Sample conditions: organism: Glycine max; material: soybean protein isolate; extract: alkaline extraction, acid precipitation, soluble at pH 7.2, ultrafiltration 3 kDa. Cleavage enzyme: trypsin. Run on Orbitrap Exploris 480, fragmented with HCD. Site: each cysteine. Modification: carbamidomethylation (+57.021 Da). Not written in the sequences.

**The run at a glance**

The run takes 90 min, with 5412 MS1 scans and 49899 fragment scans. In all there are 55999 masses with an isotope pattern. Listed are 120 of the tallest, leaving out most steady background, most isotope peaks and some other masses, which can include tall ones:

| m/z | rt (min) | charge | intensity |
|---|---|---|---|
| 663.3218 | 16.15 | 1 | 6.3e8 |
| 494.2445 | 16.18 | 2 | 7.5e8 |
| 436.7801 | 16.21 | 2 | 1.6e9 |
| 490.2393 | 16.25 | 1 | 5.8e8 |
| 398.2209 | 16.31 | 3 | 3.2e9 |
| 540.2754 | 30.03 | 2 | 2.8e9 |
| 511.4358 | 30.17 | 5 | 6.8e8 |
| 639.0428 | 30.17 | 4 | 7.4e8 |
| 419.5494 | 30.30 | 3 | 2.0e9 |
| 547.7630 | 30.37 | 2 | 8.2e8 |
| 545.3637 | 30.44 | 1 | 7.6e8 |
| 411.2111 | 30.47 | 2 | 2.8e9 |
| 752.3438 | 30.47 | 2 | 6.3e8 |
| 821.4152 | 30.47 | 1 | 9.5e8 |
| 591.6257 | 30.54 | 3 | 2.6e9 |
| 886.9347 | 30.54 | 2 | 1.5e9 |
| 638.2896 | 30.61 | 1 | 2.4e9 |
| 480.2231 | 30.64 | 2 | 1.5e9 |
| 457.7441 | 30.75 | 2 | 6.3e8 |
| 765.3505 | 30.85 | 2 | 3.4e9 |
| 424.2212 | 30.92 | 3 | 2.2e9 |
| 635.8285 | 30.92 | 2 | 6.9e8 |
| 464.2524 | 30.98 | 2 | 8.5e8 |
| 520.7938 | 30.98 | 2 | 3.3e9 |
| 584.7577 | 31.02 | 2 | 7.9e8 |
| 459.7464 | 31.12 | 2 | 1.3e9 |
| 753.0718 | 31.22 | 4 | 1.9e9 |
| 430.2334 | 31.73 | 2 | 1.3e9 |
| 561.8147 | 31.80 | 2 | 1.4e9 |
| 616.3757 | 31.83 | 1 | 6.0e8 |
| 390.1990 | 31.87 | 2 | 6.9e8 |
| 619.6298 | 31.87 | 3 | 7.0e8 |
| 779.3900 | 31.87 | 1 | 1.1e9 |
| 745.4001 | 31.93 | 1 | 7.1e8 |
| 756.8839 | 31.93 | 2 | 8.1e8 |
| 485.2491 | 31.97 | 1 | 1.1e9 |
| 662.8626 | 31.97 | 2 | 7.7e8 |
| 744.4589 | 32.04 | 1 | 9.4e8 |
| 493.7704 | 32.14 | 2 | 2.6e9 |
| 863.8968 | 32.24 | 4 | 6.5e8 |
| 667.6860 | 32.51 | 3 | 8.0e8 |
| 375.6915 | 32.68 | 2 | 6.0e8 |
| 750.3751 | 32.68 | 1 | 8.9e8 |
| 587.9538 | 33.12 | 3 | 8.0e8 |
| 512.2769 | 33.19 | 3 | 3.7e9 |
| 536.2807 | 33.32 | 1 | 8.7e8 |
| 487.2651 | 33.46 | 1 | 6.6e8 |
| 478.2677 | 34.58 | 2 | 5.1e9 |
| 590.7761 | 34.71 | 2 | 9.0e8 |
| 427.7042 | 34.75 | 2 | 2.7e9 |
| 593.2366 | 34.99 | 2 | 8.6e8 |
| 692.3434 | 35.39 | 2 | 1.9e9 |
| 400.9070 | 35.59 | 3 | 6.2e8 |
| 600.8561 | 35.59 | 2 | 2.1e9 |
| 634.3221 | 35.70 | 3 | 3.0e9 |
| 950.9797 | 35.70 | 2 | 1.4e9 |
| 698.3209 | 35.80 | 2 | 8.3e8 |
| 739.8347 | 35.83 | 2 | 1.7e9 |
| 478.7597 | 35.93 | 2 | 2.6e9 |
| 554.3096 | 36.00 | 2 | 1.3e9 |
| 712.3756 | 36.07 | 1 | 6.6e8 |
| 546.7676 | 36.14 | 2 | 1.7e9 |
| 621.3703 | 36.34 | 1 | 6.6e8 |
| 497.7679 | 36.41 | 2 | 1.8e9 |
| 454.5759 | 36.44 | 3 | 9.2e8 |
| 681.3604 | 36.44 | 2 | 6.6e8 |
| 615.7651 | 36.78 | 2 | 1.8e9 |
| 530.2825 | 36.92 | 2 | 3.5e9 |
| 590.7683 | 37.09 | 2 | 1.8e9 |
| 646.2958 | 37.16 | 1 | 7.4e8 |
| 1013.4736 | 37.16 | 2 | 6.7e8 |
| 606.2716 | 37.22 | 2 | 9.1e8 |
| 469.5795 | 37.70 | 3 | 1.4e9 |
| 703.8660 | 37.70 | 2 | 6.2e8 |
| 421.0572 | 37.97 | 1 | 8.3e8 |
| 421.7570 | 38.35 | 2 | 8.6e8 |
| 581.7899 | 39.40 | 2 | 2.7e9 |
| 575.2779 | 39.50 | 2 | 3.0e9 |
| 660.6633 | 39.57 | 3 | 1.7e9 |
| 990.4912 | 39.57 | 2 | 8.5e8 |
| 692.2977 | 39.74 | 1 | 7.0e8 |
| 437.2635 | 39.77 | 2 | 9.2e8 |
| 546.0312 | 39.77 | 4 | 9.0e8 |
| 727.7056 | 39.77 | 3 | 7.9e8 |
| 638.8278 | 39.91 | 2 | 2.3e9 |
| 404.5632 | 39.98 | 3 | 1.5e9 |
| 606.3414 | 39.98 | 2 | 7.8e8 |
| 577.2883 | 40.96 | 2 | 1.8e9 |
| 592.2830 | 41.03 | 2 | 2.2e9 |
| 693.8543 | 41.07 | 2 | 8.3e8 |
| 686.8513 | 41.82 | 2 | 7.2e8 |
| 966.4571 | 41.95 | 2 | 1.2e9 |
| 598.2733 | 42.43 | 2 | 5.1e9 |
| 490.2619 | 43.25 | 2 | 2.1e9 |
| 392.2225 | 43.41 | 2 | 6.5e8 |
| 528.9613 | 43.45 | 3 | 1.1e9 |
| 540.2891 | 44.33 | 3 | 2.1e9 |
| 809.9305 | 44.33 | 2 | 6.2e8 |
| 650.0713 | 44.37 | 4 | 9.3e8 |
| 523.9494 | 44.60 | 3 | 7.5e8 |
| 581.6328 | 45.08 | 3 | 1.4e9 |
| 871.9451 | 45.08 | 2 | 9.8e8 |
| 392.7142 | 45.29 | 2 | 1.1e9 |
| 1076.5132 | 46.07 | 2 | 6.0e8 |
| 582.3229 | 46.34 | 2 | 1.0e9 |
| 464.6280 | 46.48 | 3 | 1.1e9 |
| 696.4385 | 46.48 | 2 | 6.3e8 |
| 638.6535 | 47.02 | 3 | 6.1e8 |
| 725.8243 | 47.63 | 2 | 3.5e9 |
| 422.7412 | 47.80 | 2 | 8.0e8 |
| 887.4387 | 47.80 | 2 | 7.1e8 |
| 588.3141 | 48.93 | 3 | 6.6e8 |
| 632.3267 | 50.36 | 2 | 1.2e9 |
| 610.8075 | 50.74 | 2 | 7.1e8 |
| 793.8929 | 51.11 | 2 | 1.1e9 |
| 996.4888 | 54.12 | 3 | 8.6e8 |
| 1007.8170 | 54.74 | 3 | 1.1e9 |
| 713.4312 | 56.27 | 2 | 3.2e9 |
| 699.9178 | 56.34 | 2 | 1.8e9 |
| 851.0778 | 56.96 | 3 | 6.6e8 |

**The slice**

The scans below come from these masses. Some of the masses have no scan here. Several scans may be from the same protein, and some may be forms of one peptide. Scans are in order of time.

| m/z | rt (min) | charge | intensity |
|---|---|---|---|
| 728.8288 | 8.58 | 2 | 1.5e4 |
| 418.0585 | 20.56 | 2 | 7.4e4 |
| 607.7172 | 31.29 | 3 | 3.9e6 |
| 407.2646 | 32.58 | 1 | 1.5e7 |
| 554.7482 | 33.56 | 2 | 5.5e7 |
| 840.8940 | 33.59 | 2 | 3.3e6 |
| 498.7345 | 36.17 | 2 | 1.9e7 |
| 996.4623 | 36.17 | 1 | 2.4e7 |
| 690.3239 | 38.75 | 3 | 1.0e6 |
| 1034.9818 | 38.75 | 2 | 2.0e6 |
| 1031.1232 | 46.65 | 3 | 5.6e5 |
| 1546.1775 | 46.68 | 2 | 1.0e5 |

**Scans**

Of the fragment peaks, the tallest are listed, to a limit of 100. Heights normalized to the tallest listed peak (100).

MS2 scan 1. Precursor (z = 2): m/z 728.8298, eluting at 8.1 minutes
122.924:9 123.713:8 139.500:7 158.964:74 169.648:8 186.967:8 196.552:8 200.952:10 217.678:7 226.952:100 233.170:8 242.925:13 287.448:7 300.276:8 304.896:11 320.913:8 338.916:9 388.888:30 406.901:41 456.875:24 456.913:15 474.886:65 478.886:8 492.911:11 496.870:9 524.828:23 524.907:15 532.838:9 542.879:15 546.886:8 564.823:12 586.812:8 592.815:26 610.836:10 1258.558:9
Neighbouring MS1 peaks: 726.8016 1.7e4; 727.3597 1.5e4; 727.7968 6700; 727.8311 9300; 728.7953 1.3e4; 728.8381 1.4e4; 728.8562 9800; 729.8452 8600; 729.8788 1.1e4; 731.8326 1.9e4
Proposed peptide: no peptide assigned

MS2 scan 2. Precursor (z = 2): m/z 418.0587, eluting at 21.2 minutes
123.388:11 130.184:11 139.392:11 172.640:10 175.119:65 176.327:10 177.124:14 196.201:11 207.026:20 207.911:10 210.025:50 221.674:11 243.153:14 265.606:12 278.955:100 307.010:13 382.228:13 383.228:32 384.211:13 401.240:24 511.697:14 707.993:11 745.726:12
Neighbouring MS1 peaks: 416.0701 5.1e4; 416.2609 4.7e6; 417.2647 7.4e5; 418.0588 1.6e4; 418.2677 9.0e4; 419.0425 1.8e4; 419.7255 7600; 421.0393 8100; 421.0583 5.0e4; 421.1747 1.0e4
Proposed peptide: unknown

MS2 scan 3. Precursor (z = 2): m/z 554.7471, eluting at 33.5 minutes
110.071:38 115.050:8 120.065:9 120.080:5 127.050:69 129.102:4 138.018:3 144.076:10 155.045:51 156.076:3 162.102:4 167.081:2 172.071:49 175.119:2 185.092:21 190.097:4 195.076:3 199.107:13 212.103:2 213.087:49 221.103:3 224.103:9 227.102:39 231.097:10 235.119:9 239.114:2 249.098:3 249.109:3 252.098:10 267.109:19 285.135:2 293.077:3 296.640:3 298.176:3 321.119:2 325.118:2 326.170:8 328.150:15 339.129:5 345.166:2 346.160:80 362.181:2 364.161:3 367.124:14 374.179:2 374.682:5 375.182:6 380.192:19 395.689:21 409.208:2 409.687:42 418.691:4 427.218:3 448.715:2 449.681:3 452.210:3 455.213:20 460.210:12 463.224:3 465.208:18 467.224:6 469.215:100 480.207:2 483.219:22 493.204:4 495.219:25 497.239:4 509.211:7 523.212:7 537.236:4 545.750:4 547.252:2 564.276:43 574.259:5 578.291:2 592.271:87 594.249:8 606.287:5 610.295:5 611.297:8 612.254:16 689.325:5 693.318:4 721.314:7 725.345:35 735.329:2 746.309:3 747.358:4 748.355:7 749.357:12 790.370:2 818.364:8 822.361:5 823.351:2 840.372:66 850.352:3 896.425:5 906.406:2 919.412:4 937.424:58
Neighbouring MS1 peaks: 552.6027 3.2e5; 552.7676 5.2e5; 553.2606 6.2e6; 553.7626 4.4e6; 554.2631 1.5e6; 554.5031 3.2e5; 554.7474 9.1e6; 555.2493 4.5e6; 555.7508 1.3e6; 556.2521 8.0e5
Proposed peptide: no reliable match

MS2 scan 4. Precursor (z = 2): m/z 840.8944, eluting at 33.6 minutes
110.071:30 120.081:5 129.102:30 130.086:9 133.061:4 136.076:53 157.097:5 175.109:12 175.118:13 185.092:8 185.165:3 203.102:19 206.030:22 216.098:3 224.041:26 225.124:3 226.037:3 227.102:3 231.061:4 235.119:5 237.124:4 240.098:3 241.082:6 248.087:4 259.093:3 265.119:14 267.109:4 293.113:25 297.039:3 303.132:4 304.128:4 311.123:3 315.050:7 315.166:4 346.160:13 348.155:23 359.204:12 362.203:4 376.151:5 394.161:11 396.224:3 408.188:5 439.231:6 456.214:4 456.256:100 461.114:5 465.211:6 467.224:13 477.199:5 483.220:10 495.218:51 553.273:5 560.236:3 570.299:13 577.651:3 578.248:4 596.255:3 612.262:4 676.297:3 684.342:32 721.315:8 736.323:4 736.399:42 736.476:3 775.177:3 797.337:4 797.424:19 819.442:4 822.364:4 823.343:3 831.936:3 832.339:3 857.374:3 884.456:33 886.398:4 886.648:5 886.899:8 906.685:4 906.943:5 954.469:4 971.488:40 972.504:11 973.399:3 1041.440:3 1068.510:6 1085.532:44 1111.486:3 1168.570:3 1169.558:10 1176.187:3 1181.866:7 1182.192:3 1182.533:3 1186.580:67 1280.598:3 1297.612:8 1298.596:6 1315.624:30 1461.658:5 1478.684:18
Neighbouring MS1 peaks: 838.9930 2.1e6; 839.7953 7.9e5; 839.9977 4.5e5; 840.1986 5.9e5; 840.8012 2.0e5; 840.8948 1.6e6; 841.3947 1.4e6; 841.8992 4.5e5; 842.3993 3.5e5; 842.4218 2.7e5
Proposed peptide: TTYETNSSINNPPSR
Match probability: 99%
Runners-up: -
Annotation: 456.256 [y4], 1186.580 [y11], 136.076 [immonium Y], 1085.532 [y10], 971.488 [y9], 884.456 [y8], 684.342 [y6], 1315.624 [y12], 293.113 [internal YE], 348.155 [b3-H2O], 797.424 [y7], 203.102 [b2], 1478.684 [y13], 265.119 [internal TY], 570.299 [y5], 175.118 [y1], 359.204 [y3], 175.109 [a2], 394.161 [internal TYE], 1169.558 [y11-NH3], 185.092 [b2-H2O], 1297.612 [y12-H2O], 1068.510 [y10-NH3], 1298.596 [y12-NH3], 439.231 [y4-NH3], 376.151 [internal TYE-H2O], 477.199 [b4-H2O], 1461.658 [y13-NH3], 553.273 [y5-NH3], 237.124 [internal TY-CO], 797.337 [b7], 303.132 [internal TNS], 954.469 [y9-NH3], 578.248 [b5-H2O], 315.166 [internal SIN], 216.098 [internal TN], 596.255 [b5], 1111.486 [b10], 1168.570 [y11-H2O]

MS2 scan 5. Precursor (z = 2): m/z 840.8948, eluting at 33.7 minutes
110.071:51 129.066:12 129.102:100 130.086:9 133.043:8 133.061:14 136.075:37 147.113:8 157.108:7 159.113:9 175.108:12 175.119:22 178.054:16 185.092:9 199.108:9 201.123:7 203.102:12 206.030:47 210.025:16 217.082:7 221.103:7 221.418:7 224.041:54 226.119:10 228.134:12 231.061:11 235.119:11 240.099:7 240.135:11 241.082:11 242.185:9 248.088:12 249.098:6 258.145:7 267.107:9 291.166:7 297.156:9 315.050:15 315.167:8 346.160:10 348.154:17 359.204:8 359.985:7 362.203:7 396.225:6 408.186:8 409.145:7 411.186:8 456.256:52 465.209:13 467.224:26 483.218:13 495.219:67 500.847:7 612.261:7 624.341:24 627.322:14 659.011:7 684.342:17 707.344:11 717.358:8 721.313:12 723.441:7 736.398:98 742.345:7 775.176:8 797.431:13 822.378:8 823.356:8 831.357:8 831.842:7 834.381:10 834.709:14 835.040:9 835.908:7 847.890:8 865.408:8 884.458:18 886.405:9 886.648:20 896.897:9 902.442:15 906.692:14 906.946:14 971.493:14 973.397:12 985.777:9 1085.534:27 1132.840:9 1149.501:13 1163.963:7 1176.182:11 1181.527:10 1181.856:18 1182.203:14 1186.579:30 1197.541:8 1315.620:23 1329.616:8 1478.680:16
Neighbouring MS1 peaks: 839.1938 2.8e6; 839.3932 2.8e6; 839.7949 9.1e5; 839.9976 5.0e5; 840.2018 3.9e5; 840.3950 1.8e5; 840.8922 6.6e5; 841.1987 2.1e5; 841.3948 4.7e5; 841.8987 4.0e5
Same precursor as scan 4 and at about the same time. Recurring here: that scan's y6, y7, y8, y9, y10, y11, y12 and y13.
Proposed peptide: TTYETNSSINNPPSR
Match probability: 99%
Runners-up: -
Annotation: 456.256 [y4], 136.075 [immonium Y], 1186.579 [y11], 1085.534 [y10], 1315.620 [y12], 175.119 [y1], 884.458 [y8], 684.342 [y6], 348.154 [b3-H2O], 1478.680 [y13], 971.493 [y9], 797.431 [y7], 203.102 [b2], 175.108 [a2], 185.092 [b2-H2O], 297.156 [internal SIN-H2O], 359.204 [y3], 315.167 [internal SIN], 157.108 [y1-H2O]

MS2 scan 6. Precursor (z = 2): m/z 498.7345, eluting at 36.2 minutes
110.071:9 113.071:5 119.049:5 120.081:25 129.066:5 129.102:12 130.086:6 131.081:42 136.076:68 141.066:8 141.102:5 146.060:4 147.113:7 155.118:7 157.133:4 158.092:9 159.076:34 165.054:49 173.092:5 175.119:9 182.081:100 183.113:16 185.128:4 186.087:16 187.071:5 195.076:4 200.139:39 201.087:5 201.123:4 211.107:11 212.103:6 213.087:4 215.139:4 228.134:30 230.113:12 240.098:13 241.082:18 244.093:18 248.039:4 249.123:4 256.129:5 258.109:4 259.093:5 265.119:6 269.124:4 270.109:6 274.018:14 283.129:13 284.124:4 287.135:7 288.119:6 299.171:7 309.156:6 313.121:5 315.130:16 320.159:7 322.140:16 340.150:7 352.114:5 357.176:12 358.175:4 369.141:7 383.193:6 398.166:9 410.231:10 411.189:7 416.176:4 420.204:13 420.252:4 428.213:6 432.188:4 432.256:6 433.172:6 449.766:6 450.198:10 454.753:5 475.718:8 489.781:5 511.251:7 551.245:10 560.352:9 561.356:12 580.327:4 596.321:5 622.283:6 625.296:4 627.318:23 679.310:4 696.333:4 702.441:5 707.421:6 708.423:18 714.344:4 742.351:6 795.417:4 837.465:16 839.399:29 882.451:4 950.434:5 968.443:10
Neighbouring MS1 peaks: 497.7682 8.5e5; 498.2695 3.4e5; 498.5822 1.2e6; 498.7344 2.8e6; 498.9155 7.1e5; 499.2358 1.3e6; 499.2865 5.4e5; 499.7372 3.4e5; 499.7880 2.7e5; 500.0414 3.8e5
Proposed peptide: INEATQGTY
Match probability: 99%
Runners-up: -
Annotation: 182.081 [y1], 136.076 [immonium Y], 200.139 [a2], 228.134 [b2], 322.140 [y3-H2O], 315.130 [internal NEA], 283.129 [y2], 357.176 [b3], 211.107 [b2-NH3], 450.198 [y4-H2O], 551.245 [y5-H2O], 340.150 [y3], 511.251 [b5-H2O], 411.189 [b4-NH3], 287.135 [internal TQG], 622.283 [y6-H2O], 428.213 [b4], 265.119 [y2-H2O], 269.124 [internal TQG-H2O], 714.344 [b7], 416.176 [internal NEAT], 696.333 [b7-H2O]

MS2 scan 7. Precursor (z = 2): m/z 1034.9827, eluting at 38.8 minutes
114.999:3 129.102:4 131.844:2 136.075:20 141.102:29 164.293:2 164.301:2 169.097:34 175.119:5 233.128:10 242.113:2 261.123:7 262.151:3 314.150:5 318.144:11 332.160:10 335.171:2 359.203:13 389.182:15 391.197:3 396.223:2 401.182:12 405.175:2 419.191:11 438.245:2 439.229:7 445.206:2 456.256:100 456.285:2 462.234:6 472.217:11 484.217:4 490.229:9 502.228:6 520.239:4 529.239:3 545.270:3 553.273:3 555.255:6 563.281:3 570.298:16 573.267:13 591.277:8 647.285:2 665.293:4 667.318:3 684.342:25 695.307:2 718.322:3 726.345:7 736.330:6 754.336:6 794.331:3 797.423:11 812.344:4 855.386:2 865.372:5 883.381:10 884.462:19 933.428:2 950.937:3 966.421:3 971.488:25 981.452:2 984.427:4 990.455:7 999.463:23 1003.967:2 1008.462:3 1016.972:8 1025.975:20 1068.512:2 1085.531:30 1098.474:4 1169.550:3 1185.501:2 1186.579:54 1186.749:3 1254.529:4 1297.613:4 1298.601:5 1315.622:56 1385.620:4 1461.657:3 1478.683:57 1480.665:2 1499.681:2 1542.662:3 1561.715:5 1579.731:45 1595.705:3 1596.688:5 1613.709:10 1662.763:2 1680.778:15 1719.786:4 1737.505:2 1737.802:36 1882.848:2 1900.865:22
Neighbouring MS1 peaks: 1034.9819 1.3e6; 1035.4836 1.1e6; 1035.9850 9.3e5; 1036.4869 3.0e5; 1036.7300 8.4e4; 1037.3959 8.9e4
Relative to scan 5, the neutral mass is about 388.18 Da heavier. The peaks in common include that scan's y6, y7, y8, y9, y10, y11, y12 and y13. Shifted by that mass: scan 5's b2 to 591.277 (b6 here).
Proposed peptide: APYGTTYETNSSINNPPSR
Match probability: 99%
Runners-up: -
Annotation: 456.256 [y4], 1478.683 [y13], 1315.622 [y12], 1186.579 [y11], 1579.731 [y14], 1737.802 [y16], 169.097 [b2], 1085.531 [y10], 141.102 [a2], 684.342 [y6], 971.488 [y9], 999.463 [y18²⁺], 1900.865 [y17], 136.075 [immonium Y], 1025.975 [prec-H2O²⁺], 884.462 [y8], 570.298 [y5], 1680.778 [y15], 389.182 [b4], 359.203 [y3], 573.267 [b6-H2O], 419.191 [internal PYGT], 318.144 [internal PYG], 472.217 [b5-H2O], 797.423 [y7], 1613.709 [b15], 883.381 [b8], 233.128 [internal PY-CO], 332.160 [b3], 490.229 [b5], 591.277 [b6], 990.455 [y18-H2O²⁺], 439.229 [y4-NH3], 261.123 [internal PY], 726.345 [a7], 736.330 [b7-H2O], 462.234 [a5], 754.336 [b7], 314.150 [b3-H2O], 865.372 [b8-H2O], 1561.715 [y14-H2O], 1298.601 [y12-NH3], 175.119 [y1], 1596.688 [b15-NH3], 1098.474 [b10], 1297.613 [y12-H2O], 1719.786 [y16-H2O], 520.239 [internal PYGTT], 984.427 [b9], 1385.620 [b13], 1254.529 [b12-H2O], 262.151 [y2], 950.937 [y17²⁺], 966.421 [b9-H2O], 1461.657 [y13-NH3], 1169.550 [y11-NH3], 1595.705 [b15-H2O], 667.318 [y6-NH3], 563.281 [a6], 553.273 [y5-NH3], 1068.512 [y10-NH3], 1662.763 [y15-H2O], 438.245 [y4-H2O], 855.386 [a8], 1185.501 [b11], 1882.848 [y17-H2O]

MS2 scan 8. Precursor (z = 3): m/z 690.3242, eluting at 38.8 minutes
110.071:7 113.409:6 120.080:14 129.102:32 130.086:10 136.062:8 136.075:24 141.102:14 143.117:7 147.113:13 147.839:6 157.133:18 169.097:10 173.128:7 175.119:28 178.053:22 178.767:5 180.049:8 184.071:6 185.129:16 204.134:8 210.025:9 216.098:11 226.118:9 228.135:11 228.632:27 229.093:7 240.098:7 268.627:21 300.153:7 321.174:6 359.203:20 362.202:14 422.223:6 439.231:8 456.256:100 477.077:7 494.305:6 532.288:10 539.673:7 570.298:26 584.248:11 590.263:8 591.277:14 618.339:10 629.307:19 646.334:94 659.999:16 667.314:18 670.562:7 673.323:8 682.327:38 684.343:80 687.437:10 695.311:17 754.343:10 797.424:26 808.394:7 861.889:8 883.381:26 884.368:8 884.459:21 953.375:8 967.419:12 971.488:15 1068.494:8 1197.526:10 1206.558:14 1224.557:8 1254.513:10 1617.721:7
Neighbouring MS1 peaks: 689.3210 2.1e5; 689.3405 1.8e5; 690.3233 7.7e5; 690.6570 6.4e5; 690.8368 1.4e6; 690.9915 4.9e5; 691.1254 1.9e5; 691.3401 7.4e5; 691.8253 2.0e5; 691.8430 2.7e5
The same neutral mass as scan 7, at another charge and at about the same time. Recurring here: that scan's y1, y3, y4, y5, y6, y7, y8 and y9.
Proposed peptide: APYGTTYETNSSINNPPSR
Match probability: 99%
Runners-up: -
Annotation: 456.256 [y4], 684.343 [y6], 175.119 [y1], 228.632 [y4²⁺], 797.424 [y7], 883.381 [b8], 570.298 [y5], 136.075 [immonium Y], 884.459 [y8], 359.203 [y3], 667.314 [y6-NH3], 971.488 [y9], 141.102 [a2], 591.277 [b6], 228.135 [internal IN], 216.098 [internal TN], 754.343 [b7], 169.097 [b2], 439.231 [y4-NH3], 229.093 [internal NN]

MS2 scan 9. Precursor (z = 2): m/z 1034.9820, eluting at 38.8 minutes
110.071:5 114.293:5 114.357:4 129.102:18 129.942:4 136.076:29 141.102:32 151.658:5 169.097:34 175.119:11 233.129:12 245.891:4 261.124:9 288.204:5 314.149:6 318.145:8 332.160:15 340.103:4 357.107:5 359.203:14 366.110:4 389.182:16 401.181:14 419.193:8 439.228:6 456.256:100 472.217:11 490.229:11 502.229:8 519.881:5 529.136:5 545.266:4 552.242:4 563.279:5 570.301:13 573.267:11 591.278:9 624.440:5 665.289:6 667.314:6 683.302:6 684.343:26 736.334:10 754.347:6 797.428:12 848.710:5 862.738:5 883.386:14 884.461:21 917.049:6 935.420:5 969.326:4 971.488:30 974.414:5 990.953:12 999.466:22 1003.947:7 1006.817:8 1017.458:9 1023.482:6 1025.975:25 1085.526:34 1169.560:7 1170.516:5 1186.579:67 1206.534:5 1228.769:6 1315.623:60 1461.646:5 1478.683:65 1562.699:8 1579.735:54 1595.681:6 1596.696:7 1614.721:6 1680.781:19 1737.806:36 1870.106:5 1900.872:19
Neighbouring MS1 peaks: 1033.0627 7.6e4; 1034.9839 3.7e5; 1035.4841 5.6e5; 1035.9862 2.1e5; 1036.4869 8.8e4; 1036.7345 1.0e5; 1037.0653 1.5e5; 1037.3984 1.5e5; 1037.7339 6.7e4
The same neutral mass as scan 8, in a different charge state and at about the same time. Shared peaks include that scan's y1, y3, y4, y5, y6, y7, y8 and y9.
Proposed peptide: APYGTTYETNSSINNPPSR
Match probability: 99%
Runners-up: -
Annotation: 456.256 [y4], 1186.579 [y11], 1478.683 [y13], 1315.623 [y12], 1579.735 [y14], 1737.806 [y16], 169.097 [b2], 1085.526 [y10], 141.102 [a2], 971.488 [y9], 136.076 [immonium Y], 684.343 [y6], 1025.975 [prec-H2O²⁺], 999.466 [y18²⁺], 884.461 [y8], 1680.781 [y15], 1900.872 [y17], 389.182 [b4], 332.160 [b3], 359.203 [y3], 883.386 [b8], 570.301 [y5], 233.129 [internal PY-CO], 797.428 [y7], 990.953 [y18-NH3²⁺], 175.119 [y1], 490.229 [b5], 573.267 [b6-H2O], 472.217 [b5-H2O], 736.334 [b7-H2O], 261.124 [internal PY], 591.278 [b6], 1562.699 [y14-NH3], 419.193 [internal PYGT], 318.145 [internal PYG], 1169.560 [y11-NH3], 1596.696 [b15-NH3], 439.228 [y4-NH3], 754.347 [b7], 1595.681 [b15-H2O], 667.314 [y6-NH3], 683.302 [internal PYGTTY], 314.149 [b3-H2O], 1461.646 [y13-NH3], 563.279 [a6]

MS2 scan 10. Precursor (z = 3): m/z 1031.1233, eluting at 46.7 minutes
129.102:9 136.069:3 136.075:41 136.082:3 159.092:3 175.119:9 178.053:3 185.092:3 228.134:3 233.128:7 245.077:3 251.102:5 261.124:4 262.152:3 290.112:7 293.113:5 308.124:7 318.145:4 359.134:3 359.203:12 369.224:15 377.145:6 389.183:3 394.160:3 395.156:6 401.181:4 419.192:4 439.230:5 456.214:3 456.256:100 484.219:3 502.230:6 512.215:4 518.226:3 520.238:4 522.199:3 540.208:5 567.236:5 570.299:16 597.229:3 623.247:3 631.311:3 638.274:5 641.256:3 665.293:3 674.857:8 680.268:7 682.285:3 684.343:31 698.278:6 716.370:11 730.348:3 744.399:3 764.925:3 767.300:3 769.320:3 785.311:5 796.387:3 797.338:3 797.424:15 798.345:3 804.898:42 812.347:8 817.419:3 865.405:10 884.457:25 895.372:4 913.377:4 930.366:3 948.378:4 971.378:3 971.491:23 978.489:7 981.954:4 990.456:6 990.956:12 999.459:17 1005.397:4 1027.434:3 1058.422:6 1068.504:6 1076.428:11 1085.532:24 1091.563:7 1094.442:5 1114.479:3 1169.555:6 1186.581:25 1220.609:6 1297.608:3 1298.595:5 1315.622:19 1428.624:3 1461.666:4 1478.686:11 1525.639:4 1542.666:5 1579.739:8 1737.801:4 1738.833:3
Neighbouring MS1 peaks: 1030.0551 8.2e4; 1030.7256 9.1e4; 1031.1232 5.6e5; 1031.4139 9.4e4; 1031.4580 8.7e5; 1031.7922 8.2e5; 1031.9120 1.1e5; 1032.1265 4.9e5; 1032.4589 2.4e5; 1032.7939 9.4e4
Against scan 7, this peptide measures about 1022.40 Da heavier. The peaks in common include that scan's y9, y10, y11, y12, y13, y14, y16 and y18²⁺.
Proposed peptide: GSYSYGTSYGAPYGTTYETNSSINNPPSR
Match probability: 99%
Runners-up: -
Annotation: 456.256 [y4], 136.075 [immonium Y], 684.343 [y6], 1186.581 [y11], 884.457 [y8], 1085.532 [y10], 971.491 [y9], 1315.622 [y12], 999.459 [y18²⁺], 570.299 [y5], 797.424 [y7], 359.203 [y3], 990.956 [y18-NH3²⁺], 1478.686 [y13], 1076.428 [b11-H2O], 175.119 [y1], 1579.739 [y14], 290.112 [b3-H2O], 233.128 [internal PY-CO], 308.124 [b3], 990.456 [y18-H2O²⁺], 377.145 [b4-H2O], 1068.504 [y10-NH3], 1169.555 [y11-NH3], 395.156 [b4], 698.278 [b7-H2O], 1094.442 [b11], 251.102 [internal SY], 1298.595 [y12-NH3], 540.208 [b5-H2O], 785.311 [b8-H2O], 439.230 [y4-NH3], 293.113 [internal YE], 1461.666 [y13-NH3], 419.192 [internal PYGT], 1005.397 [b10-H2O], 1737.801 [y16], 318.145 [internal PYG], 948.378 [b9-H2O], 520.238 [internal PYGTT], 261.124 [internal PY], 262.152 [y2], 597.229 [b6-H2O], 228.134 [internal IN], 185.092 [internal PS], 389.183 [internal YGAP], 394.160 [internal TYE], 1297.608 [y12-H2O]

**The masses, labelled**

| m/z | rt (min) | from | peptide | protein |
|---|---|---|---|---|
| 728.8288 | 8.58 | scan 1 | no label | - |
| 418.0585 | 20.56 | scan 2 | no label | - |
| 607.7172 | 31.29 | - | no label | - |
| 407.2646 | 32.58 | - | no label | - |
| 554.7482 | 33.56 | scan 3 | no label | - |
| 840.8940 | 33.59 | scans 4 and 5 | TTYETNSSINNPPSR | Oleosin (K7KTR9) |
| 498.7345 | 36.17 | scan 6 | INEATQGTY | Oleosin (K7KTR9) |
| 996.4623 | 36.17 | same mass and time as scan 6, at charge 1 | INEATQGTY | Oleosin (K7KTR9) |
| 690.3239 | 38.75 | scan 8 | APYGTTYETNSSINNPPSR | Oleosin (K7KTR9) |
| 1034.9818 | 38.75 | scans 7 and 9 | APYGTTYETNSSINNPPSR | Oleosin (K7KTR9) |
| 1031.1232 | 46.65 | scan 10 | GSYSYGTSYGAPYGTTYETNSSINNPPSR | Oleosin (K7KTR9) |
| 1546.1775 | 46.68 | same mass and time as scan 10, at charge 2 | GSYSYGTSYGAPYGTTYETNSSINNPPSR | Oleosin (K7KTR9) |

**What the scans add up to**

- Scans 4, 5, 6, 7, 8, 9 and 10: 4 peptides of Oleosin (GLYMA_06G078700, K7KTR9). These scans cover residues 57-85 and 204-212 of its 212 residues.